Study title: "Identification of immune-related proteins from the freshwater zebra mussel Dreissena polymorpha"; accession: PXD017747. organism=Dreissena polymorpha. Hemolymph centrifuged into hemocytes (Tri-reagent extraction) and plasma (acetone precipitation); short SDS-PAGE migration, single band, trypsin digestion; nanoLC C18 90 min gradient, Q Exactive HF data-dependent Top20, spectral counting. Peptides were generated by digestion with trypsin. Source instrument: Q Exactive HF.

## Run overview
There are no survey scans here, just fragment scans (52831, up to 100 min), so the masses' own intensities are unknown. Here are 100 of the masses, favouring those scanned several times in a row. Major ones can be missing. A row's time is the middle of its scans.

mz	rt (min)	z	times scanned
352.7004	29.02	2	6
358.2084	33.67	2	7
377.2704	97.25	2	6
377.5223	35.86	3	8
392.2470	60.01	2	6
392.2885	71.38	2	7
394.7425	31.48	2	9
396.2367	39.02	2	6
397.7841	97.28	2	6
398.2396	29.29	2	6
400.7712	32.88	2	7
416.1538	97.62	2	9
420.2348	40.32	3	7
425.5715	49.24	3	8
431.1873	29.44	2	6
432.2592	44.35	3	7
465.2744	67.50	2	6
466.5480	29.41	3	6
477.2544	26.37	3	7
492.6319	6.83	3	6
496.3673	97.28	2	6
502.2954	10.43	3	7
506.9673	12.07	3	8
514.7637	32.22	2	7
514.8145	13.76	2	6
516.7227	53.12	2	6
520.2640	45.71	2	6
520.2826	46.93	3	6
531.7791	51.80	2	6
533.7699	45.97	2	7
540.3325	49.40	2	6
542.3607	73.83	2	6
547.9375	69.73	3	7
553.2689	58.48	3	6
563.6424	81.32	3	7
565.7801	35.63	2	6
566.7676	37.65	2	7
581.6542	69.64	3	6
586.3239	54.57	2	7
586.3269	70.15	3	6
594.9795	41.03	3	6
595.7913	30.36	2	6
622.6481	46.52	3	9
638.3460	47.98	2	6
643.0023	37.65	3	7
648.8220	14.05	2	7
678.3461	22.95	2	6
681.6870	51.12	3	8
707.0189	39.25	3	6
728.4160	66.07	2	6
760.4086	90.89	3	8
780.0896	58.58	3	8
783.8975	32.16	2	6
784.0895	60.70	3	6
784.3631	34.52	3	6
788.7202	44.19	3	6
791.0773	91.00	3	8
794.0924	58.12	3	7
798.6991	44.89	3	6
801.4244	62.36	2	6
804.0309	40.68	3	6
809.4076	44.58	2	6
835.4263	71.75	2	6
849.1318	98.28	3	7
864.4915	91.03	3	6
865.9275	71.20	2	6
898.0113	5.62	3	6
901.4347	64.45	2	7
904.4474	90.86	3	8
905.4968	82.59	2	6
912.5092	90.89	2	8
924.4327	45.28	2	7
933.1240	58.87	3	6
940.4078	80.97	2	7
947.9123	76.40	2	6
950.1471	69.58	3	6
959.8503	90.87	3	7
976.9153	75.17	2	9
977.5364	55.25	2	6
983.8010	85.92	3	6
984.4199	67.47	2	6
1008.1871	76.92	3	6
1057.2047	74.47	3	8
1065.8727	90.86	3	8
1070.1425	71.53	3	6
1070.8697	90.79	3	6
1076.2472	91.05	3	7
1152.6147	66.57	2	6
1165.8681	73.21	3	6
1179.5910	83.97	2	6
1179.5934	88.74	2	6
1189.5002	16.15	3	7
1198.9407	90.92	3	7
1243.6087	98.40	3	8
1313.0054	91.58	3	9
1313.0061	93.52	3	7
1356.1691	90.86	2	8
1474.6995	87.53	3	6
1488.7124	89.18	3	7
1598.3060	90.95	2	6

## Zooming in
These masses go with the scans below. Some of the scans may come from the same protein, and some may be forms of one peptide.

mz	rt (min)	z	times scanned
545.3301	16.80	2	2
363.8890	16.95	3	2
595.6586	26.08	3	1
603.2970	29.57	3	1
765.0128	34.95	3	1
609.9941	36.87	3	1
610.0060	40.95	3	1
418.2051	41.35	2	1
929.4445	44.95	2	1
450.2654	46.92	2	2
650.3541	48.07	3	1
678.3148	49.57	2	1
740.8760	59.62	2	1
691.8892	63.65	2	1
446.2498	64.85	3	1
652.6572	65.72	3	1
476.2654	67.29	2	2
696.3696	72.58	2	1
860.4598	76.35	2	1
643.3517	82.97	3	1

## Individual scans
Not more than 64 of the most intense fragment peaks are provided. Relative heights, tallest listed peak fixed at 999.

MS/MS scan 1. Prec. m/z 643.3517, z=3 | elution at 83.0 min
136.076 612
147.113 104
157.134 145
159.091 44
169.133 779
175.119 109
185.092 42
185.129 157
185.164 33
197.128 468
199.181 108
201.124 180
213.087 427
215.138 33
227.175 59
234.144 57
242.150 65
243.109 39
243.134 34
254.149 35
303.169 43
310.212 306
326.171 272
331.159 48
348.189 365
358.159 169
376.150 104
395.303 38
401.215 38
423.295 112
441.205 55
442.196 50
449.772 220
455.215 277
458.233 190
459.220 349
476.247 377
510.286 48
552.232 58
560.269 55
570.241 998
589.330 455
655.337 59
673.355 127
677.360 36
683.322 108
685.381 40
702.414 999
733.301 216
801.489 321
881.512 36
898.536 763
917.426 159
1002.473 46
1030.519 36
Best match: LAYPDLEDIPVLIQNSK, probability 99%
Explained peaks:
y1 147.11
y2 234.14
y4 476.25
y5 589.33
y6 702.41
y7 801.49
y8 898.54
y8++ 449.77
b2 185.13
b3 348.19
b5 560.27
b6 673.36
b8 917.43
b9 1030.52
y3-NH3 331.16
y4-H2O 458.23
y4-NH3 459.22
y6-NH3 685.38
y8-NH3 881.51
a2 157.13
int. PV-CO 169.13
int. PD-CO 185.09
int. PV 197.13
int. LI-CO 199.18
int. PD 213.09
int. LE-CO 215.14
int. LI 227.18
int. IQ 242.15
int. QN 243.11
int. LE 243.13
int. IPV 310.21
int. PDL 326.17
int. DLE 358.16
int. YPD 376.15
int. IPVL 423.30
int. PDLE 455.22
int. PDLED 570.24
int. PDLEDI 683.32
Y immonium 136.08

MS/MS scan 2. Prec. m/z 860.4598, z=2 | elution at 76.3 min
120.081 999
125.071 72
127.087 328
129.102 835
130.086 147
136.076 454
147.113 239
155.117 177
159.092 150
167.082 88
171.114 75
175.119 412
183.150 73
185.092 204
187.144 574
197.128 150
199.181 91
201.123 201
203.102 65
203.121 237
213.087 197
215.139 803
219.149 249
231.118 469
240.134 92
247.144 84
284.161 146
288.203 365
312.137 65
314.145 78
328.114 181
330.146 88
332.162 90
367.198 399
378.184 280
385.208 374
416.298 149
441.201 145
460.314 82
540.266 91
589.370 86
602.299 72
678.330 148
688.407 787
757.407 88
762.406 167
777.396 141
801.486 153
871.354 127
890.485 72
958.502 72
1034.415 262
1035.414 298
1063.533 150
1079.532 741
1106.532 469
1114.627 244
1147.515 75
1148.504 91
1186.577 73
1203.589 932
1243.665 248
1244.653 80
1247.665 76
Best match: VMFVEGQQIPMTLVK, probability 99%
Explained peaks:
y1 147.11
y4 460.31
y6 688.41
y7 801.49
y10 1114.63
y11 1243.67
b2 231.12
b3 378.18
y1-H2O 129.10
y1-NH3 130.09
a2 203.12
int. PMT-H2O 312.14
int. GQQ 314.15
int. PMT 330.15
F immonium 120.08

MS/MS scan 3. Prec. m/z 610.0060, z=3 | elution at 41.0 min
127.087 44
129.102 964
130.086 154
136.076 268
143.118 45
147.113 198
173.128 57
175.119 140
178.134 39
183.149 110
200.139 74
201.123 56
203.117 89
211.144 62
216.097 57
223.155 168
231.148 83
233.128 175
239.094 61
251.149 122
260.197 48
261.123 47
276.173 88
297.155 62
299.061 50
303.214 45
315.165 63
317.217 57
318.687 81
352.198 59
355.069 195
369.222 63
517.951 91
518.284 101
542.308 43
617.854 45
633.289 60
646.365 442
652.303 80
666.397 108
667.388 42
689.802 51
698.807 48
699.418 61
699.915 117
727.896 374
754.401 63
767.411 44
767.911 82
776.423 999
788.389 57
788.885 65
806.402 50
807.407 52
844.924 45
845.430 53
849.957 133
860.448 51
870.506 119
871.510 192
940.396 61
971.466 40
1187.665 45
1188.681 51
Best match: KFPYGGLNAGRPVTPPR as its M+1 isotope, probability 99%
Explained peaks:
y1 175.12
y3 369.22
y6 666.40
y12++ 617.85
y13++ 646.37
y14++ 727.90
y15++ 776.42
y15+++ 517.95
y16++ 849.96
b2 276.17
b5++ 297.16
y3-NH3 352.20
y15-H2O++ 767.41
y15-NH3++ 767.91
Y immonium 136.08
y15+++ isotope 518.28

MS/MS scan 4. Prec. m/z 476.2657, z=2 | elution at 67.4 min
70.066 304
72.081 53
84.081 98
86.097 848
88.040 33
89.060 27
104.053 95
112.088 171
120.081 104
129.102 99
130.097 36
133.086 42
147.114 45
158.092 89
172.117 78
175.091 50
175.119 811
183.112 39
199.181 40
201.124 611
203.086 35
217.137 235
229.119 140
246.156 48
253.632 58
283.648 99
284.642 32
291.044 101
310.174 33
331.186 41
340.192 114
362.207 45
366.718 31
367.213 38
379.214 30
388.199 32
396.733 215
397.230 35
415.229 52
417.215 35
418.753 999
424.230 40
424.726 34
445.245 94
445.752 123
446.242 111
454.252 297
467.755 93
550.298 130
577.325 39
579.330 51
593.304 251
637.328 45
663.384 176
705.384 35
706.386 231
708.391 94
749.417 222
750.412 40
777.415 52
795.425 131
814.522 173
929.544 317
Best match: no peptide assigned

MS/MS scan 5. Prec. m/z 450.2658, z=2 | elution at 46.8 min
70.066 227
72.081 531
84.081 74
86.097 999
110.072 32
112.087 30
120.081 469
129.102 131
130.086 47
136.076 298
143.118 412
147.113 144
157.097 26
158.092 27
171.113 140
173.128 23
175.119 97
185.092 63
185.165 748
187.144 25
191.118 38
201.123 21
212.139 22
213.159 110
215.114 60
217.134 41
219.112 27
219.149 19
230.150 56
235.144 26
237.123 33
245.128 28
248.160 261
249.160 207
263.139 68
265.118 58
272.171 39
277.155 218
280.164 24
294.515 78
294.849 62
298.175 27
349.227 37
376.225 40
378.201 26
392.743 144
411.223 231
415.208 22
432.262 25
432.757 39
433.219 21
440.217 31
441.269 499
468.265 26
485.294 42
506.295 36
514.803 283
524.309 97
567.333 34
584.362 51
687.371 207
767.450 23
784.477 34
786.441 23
Best match: LVYLYTK, probability 99%
Explained peaks:
y1 147.11
y2 248.16
y3 411.22
y4 524.31
y5 687.37
y6 786.44
b2 213.16
b3 376.23
y1-H2O 129.10
y1-NH3 130.09
y2-H2O 230.15
y4-H2O 506.30
a2 185.17
int. VY-CO 235.14
int. YT-CO 237.12
int. YL-CO 249.16
int. VY 263.14
int. YT 265.12
int. YL 277.16
int. LYT 378.20
int. YLY 440.22
V immonium 72.08
K-NH3 immonium 84.08
L/I immonium 86.10
Y immonium 136.08

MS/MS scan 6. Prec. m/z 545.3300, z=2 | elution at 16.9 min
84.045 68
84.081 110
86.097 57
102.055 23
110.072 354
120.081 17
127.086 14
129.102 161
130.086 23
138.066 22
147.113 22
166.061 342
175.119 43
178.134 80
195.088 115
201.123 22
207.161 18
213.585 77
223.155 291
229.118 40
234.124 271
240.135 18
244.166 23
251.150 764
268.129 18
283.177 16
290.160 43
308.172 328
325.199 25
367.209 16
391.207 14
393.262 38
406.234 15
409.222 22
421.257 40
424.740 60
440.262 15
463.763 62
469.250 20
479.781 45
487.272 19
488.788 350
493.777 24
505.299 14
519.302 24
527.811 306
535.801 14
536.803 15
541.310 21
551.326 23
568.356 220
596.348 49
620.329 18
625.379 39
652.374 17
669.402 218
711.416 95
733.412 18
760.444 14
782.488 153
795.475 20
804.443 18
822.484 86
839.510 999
Best match: LHGITPARPK, probability 99%
Explained peaks:
y1 147.11
y2 244.17
y5 568.36
y6 669.40
y7 782.49
y8 839.51
y9++ 488.79
b2 251.15
b3 308.17
b4 421.26
y1-H2O 129.10
y1-NH3 130.09
y5-NH3 551.33
y6-NH3 652.37
y8-NH3 822.48
y9-H2O++ 479.78
b3-H2O 290.16
b9-NH3++ 463.76
a2 223.16
a4 393.26
int. HG 195.09
int. PAR 325.20
int. HGIT 409.22
K-NH3 immonium 84.08
L/I immonium 86.10
H immonium 110.07

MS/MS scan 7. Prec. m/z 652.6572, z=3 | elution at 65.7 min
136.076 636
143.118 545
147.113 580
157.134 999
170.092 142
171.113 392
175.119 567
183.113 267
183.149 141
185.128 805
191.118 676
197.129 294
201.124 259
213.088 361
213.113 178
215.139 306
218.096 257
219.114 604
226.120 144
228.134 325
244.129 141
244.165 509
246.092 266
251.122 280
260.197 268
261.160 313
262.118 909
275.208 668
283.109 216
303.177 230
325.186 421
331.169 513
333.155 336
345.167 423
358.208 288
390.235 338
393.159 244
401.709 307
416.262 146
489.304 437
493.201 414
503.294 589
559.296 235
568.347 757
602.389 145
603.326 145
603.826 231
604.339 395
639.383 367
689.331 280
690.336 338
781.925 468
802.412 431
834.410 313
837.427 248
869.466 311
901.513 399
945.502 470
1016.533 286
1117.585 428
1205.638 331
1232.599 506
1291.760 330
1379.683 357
Best match: IAFNMFDTDGNQIVDKK, probability 99%
Explained peaks:
y1 147.11
y2 275.21
y3 390.24
y4 489.30
y5 602.39
y8 901.51
y9 1016.53
y10 1117.59
y10++ 559.30
y11 1232.60
y12 1379.68
y12++ 690.34
b2 185.13
a2 157.13
int. AFN 333.16
int. FNM 393.16

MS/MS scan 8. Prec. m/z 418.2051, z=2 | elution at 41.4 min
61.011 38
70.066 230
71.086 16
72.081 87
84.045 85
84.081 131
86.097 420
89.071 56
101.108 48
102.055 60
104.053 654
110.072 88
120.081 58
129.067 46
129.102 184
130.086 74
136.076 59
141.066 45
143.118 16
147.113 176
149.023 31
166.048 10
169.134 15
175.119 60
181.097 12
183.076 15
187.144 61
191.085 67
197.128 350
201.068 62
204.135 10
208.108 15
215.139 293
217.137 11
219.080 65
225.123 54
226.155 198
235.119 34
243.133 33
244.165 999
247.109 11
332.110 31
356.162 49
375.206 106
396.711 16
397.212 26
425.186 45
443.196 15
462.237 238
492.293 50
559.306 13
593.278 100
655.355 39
Best match: ELMSMPK, probability 90%
Explained peaks:
y1 147.11
y2 244.17
y3 375.21
y4 462.24
y5 593.28
b2 243.13
y1-H2O 129.10
y1-NH3 130.09
y2-H2O 226.16
b2-H2O 225.12
b3-H2O 356.16
b4-H2O 443.20
a1 102.06
a2 215.14
int. MS-CO 191.09
int. MS-H2O 201.07
int. MS 219.08
P immonium 70.07
E-H2O immonium 84.05
K-NH3 immonium 84.08
L/I immonium 86.10
K immonium 101.11
M immonium 104.05

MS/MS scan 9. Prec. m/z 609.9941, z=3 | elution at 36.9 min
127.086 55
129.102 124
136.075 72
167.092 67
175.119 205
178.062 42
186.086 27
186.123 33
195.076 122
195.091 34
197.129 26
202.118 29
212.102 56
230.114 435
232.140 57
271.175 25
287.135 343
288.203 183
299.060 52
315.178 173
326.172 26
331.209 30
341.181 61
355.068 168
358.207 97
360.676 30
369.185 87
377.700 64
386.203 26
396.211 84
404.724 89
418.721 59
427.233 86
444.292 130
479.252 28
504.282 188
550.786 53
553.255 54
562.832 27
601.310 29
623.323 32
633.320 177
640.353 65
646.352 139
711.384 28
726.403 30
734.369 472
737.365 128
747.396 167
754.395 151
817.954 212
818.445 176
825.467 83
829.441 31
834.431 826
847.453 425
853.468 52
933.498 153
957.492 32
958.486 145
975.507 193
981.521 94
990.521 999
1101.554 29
Best match: GTRPGK(+43.01)NVQLTESEIR, probability 90%
Explained peaks:
y1 175.12
y2 288.20
y4 504.28
y5 633.32
y6 734.37
y7 847.45
y8 975.51
b3 315.18
b6 640.35
b7 754.40
b7++ 377.70
b8 853.47
b8++ 427.23
b9 981.52
y2-NH3 271.18
y7-H2O 829.44
y8-H2O 957.49
y8-NH3 958.49
y8-H2O++ 479.25
b6-NH3 623.32
b7-NH3 737.37
b7-NH3++ 369.19
b8-NH3++ 418.72
a7 726.40
a8 825.47

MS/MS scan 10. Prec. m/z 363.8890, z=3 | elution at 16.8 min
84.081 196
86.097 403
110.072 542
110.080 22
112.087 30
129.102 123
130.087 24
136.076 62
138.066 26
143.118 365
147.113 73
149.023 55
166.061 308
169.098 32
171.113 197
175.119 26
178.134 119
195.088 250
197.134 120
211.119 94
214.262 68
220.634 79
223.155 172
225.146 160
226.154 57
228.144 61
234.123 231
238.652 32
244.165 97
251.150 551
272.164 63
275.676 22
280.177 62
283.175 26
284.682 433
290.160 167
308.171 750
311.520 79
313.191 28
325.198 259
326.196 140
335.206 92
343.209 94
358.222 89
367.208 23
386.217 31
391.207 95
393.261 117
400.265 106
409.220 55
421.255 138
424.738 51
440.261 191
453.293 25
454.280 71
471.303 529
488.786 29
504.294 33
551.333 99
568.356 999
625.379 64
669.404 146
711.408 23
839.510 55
The same neutral mass as scan 6, at another charge and at about the same time. Shared peaks include that scan's b3, b4, y1, y2, y5, y6, y8 and y9++.
Best match: LHGITPARPK, probability 99%
Explained peaks:
y1 147.11
y2 244.17
y3 400.27
y4 471.30
y5 568.36
y5++ 284.68
y6 669.40
y6++ 335.21
y8 839.51
y9++ 488.79
y9+++ 326.20
b2 251.15
b3 308.17
b4 421.26
y1-H2O 129.10
y1-NH3 130.09
y2-H2O 226.15
y4-H2O 453.29
y4-NH3 454.28
y5-NH3 551.33
b3-H2O 290.16
b5-H2O 504.29
a2 223.16
a3 280.18
a4 393.26
int. GI-CO 143.12
int. PA 169.10
int. GI 171.11
int. HG 195.09
int. AR 228.14
int. PAR 325.20
int. HGIT 409.22
K-NH3 immonium 84.08
L/I immonium 86.10
H immonium 110.07
R-NH3 immonium 112.09

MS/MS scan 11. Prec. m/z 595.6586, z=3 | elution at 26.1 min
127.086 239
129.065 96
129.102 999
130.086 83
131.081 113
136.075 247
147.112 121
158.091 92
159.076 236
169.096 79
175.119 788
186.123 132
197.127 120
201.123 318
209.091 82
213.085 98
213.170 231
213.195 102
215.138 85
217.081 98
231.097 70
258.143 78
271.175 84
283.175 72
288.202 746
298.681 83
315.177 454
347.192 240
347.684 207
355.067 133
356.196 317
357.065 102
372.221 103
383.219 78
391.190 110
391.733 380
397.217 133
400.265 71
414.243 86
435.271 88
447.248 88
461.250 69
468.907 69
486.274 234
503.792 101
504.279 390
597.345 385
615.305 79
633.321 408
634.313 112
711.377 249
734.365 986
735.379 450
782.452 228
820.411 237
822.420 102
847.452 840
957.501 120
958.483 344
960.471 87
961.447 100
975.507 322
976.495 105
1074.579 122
Against scan 9, this peptide measures about 43.01 Da lighter. Shared peaks include that scan's b3, y1, y2, y4, y5, y6, y7 and y8. Shifted by that mass, divided by the ion's charge: scan 9's b6 to 597.35, b7 to 711.38, b7++ to 356.20.
Best match: GTRPGKNVQLTESEIR, probability 99%
Explained peaks:
y1 175.12
y2 288.20
y4 504.28
y5 633.32
y6 734.37
y7 847.45
y8 975.51
y9 1074.58
b2 159.08
b3 315.18
b3++ 158.09
b6 597.35
b7 711.38
b7++ 356.20
y2-NH3 271.18
y5-H2O 615.31
y8-H2O 957.50
y8-NH3 958.48
b7-H2O++ 347.19
b7-NH3++ 347.68
b8-NH3++ 397.22
b9-NH3++ 461.25
a2 131.08
int. GK 186.12
int. LT-H2O 197.13
int. TE-H2O 213.09
int. LT 215.14
int. ES 217.08
int. TE 231.10
int. PGK 283.18

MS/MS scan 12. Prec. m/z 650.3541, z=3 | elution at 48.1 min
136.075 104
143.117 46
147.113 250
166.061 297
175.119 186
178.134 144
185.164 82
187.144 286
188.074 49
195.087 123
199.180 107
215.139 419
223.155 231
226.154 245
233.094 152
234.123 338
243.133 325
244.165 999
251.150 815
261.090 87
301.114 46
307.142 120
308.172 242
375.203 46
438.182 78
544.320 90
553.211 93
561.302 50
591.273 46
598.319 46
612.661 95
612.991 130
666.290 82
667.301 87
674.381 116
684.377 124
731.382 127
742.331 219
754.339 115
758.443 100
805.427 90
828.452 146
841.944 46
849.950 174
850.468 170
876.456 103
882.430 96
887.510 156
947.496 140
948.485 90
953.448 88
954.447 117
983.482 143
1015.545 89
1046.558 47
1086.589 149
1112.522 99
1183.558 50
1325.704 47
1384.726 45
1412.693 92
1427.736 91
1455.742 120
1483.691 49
Best match: LHGITPARPK(+43.01)ELMSMPK, probability 35%
Explained peaks:
y1 147.11
y2 244.17
y3 375.20
y12 1427.74
y15++ 849.95
y16+++ 612.66
b2 251.15
b3 308.17
y2-H2O 226.15
a2 223.16
y16+++ isotope 612.99

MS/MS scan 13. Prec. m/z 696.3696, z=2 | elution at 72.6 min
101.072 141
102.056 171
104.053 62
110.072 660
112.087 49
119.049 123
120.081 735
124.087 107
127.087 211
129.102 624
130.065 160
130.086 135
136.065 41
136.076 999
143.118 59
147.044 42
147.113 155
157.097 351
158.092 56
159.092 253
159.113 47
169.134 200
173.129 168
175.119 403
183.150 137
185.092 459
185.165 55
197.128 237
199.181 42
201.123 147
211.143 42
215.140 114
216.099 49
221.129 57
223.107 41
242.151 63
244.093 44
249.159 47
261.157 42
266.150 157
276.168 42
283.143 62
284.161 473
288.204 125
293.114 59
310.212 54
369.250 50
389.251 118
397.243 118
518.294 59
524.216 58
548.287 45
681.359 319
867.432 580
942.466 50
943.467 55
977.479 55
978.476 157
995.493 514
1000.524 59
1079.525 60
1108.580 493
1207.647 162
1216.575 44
Best match: SPVLQWYEITR, probability 99%
Explained peaks:
y1 175.12
y2 276.17
y3 389.25
y4 518.29
y5 681.36
y6 867.43
y7 995.49
y8 1108.58
y9 1207.65
b2 185.09
b3 284.16
b4 397.24
y1-NH3 158.09
y7-H2O 977.48
y7-NH3 978.48
b3-H2O 266.15
a2 157.10
a4 369.25
int. PV-CO 169.13
int. PV 197.13
int. IT 215.14
int. LQ 242.15
int. YE 293.11
int. PVL 310.21
Q immonium 101.07
E immonium 102.06
R-NH3 immonium 112.09
Y immonium 136.08
W immonium 159.09

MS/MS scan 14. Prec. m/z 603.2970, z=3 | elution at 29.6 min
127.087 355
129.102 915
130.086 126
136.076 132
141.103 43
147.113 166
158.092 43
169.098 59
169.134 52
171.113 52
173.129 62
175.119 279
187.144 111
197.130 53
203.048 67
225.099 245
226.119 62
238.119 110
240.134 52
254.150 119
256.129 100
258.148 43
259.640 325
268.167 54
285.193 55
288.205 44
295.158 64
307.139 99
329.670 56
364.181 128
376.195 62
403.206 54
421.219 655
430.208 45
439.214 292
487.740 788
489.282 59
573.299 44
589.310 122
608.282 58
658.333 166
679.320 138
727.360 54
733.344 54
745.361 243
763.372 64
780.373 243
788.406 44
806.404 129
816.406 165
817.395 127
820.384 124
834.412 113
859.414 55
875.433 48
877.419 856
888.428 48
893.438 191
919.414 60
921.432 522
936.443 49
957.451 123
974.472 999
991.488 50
Best match: HSPVPASSAPPTAQMSSR, probability 99%
Explained peaks:
y1 175.12
y5 608.28
y6 679.32
y7 780.37
y8 877.42
y8++ 439.21
y9 974.47
y9++ 487.74
b2 225.10
b4 421.22
b5++ 259.64
b6 589.31
b6++ 295.16
b8 763.37
b9 834.41
y1-NH3 158.09
y8-H2O 859.41
y8-H2O++ 430.21
y9-NH3 957.45
b4-H2O 403.21
b7-H2O 658.33
b7-H2O++ 329.67
b8-H2O 745.36
b9-H2O 816.41
int. PA-CO 141.10
int. PA 169.10
int. PV-CO 169.13
int. PV 197.13
int. PAS-H2O 238.12
int. PAS 256.13
int. VPA 268.17

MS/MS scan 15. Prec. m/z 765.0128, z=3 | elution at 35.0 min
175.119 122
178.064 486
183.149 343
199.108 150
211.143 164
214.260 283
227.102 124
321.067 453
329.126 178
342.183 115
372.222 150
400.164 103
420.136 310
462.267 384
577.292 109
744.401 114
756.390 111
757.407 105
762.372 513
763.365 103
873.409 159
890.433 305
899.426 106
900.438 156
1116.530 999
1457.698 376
Best match: C(+57.02)C(+57.02)VC(+57.02)QKPIMPEQGQDSTVR, probability 99%
Explained peaks:
y1 175.12
y4 462.27
y5 577.29
y7 762.37
y8 890.43
y10 1116.53
y13 1457.70
b2 321.07
b3 420.14
y8-NH3 873.41
int. PI-CO 183.15
int. PE-CO 199.11
int. PI 211.14
int. PE 227.10
int. PIM 342.18

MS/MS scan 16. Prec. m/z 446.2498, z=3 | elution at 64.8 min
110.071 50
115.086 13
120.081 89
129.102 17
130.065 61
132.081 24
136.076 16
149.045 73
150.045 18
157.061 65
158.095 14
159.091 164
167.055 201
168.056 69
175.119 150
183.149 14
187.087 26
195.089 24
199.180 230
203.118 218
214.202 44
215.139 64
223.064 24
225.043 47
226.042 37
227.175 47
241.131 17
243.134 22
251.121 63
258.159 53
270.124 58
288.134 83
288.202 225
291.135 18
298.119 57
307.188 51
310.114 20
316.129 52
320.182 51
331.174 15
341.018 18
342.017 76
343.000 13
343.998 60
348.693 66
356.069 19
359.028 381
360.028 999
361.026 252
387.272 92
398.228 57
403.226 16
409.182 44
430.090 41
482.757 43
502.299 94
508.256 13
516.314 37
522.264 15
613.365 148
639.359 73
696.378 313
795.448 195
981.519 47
Best match: LLEWVGHDVLR, probability 99%
Explained peaks:
y1 175.12
y2 288.20
y3 387.27
y4 502.30
y5 639.36
y5++ 320.18
y6 696.38
y6++ 348.69
y7 795.45
y7++ 398.23
y8 981.52
b2 227.18
y8-NH3++ 482.76
a2 199.18
int. GHD 310.11
int. VGHD 409.18
H immonium 110.07
W immonium 159.09

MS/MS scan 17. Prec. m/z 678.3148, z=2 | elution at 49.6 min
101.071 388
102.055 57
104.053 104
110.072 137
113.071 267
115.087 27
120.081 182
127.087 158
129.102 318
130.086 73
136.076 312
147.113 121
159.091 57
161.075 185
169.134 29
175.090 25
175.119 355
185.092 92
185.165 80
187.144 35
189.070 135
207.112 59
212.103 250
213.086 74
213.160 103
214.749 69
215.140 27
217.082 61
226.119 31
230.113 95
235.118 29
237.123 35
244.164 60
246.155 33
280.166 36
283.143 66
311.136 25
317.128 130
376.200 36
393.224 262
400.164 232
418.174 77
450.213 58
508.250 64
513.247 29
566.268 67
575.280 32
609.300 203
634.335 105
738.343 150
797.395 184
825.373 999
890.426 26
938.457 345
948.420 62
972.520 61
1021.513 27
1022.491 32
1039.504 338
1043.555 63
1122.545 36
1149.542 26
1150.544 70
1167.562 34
Best match: GMQTISETDFAR, probability 99%
Explained peaks:
y1 175.12
y2 246.16
y3 393.22
y4 508.25
y5 609.30
y6 738.34
y7 825.37
y8 938.46
y9 1039.50
y10 1167.56
b2 189.07
b3 317.13
b4 418.17
y3-NH3 376.20
y10-H2O 1149.54
y10-NH3 1150.54
y10-H2O++ 575.28
b4-H2O 400.16
b5-H2O 513.25
a2 161.08
int. TI-CO 187.14
int. QT-H2O 212.10
int. TI 215.14
int. SE 217.08
int. QT 230.11
Q immonium 101.07
E immonium 102.06
M immonium 104.05
F immonium 120.08

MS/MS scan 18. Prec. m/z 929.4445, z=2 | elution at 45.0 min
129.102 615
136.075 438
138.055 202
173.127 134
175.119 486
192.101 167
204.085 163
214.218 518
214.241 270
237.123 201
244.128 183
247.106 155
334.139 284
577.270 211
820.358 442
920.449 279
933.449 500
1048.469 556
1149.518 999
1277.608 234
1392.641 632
Best match: YTSLDKTDINEC(+57.02)LER as its M+1 isotope, probability 99%
Explained peaks:
y1 175.12
y4 577.27
y6 820.36
y7 933.45
y8 1048.47
y9 1149.52
y10 1277.61
y11 1392.64
b2-H2O 247.11
b3-H2O 334.14
a2 237.12
int. DK 244.13
Y immonium 136.08

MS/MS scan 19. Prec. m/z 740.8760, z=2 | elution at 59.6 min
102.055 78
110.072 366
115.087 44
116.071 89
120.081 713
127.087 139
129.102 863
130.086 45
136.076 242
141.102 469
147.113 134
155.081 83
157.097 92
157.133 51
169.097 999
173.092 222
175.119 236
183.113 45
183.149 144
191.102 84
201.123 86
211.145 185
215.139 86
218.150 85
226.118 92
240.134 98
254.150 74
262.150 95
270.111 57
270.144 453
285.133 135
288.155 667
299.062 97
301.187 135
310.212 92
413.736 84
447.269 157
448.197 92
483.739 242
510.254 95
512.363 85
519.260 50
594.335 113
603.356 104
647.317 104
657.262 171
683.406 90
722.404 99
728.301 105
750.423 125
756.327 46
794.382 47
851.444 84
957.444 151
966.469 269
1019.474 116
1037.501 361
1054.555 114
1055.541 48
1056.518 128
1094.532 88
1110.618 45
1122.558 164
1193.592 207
Best match: unknown

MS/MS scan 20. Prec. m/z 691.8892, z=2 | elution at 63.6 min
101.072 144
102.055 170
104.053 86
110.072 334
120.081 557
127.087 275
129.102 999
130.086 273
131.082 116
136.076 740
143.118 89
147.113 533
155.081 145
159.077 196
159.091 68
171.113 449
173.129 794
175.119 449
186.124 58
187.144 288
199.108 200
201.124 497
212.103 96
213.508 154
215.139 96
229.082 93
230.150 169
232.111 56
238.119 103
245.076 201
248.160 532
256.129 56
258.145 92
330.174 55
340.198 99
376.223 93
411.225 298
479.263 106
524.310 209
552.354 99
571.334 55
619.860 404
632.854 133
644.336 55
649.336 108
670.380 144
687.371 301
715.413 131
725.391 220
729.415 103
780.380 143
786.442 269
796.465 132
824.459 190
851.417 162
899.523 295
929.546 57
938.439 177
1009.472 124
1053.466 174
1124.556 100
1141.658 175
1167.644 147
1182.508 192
Relative to scan 5, the neutral mass is about 483.25 Da heavier. Shared peaks include that scan's y1, y2, y3, y4, y5 and y6.
Best match: (+43.01)-TPGGKLVYLYTK, probability 55%; alternatively TPGGK(+43.01)LVYLYTK, probability 35%
These differ only in where the modification sits.
Explained peaks, assuming the first:
y1 147.11
y2 248.16
y3 411.23
y4 524.31
y5 687.37
y6 786.44
y7 899.52
y10 1141.66
y10++ 571.33
y11++ 619.86
y1-H2O 129.10
y1-NH3 130.09
y2-H2O 230.15
int. PGG 212.10
int. PGGK 340.20
int. LVY 376.22
int. PGGKLV 552.35
Y immonium 136.08

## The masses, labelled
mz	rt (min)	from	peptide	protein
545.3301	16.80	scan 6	LHGITPARPK	Large ribosomal subunit protein eL34 (A0A9D4MCL9)
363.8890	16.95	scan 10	LHGITPARPK	Large ribosomal subunit protein eL34 (A0A9D4MCL9)
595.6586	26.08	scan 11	GTRPGKNVQLTESEIR	Serine/threonine-protein phosphatase (A0A9D4N0A9)
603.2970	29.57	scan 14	HSPVPASSAPPTAQMSSR	LIM zinc-binding domain-containing protein (A0A9D4ELF1)
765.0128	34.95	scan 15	C(+57.02)C(+57.02)VC(+57.02)QKPIMPEQGQDSTVR	LIM zinc-binding domain-containing protein (A0A9D4ELF1)
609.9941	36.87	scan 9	GTRPGK(+43.01)NVQLTESEIR	Serine/threonine-protein phosphatase (A0A9D4N0A9)
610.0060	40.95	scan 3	KFPYGGLNAGRPVTPPR as its M+1 isotope	Serine/threonine-protein phosphatase (A0A9D4N0A9)
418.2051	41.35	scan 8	ELMSMPK	Large ribosomal subunit protein eL34 (A0A9D4MCL9)
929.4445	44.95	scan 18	YTSLDKTDINEC(+57.02)LER as its M+1 isotope	EF-hand domain-containing protein (A0A9D4K5L5)
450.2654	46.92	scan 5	LVYLYTK	Large ribosomal subunit protein eL34 (A0A9D4MCL9)
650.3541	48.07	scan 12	LHGITPARPK(+43.01)ELMSMPK (only a guess)	Large ribosomal subunit protein eL34 (A0A9D4MCL9), if the peptide is right
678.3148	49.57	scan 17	GMQTISETDFAR	EF-hand domain-containing protein (A0A9D4K5L5)
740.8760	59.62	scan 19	unlabelled	-
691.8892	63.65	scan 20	(+43.01)-TPGGKLVYLYTK (site uncertain)	Large ribosomal subunit protein eL34 (A0A9D4MCL9)
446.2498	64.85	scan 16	LLEWVGHDVLR	arginine--tRNA ligase (A0A9D4K7R2)
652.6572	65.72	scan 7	IAFNMFDTDGNQIVDKK	EF-hand domain-containing protein (A0A9D4K5L5)
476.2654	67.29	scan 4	unlabelled	-
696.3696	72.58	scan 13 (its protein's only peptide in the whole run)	SPVLQWYEITR	C2 domain-containing protein (A0A9D4EZK8) (rests on one peptide)
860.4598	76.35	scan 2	VMFVEGQQIPMTLVK	arginine--tRNA ligase (A0A9D4K7R2)
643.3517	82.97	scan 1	LAYPDLEDIPVLIQNSK	arginine--tRNA ligase (A0A9D4K7R2)

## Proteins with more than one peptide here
- Scans 1, 2 and 16: 3 peptides of arginine--tRNA ligase (DPMN_108013, A0A9D4K7R2). These scans cover residues 94-110, 225-235 and 364-378 of its 450 residues.
- Scans 3, 9 and 11: 2 peptides of Serine/threonine-protein phosphatase (DPMN_009335, A0A9D4N0A9). These scans cover residues 21-36 and 303-319 of its 328 residues.
- Scans 5, 6, 8, 10 and 20: 4 peptides of Large ribosomal subunit protein eL34 (DPMN_035855, A0A9D4MCL9). These scans cover residues 25-36 and 52-68 of its 88 residues. Scan 12 may belong here too.
- Scans 7, 17 and 18: 3 peptides of EF-hand domain-containing protein (DPMN_106686, A0A9D4K5L5). These scans cover residues 27-43, 152-163 and 168-182 of its 305 residues.
- Scans 14 and 15: 2 peptides of LIM zinc-binding domain-containing protein (DPMN_157902, A0A9D4ELF1). These scans cover residues 298-315 and 475-493 of its 552 residues.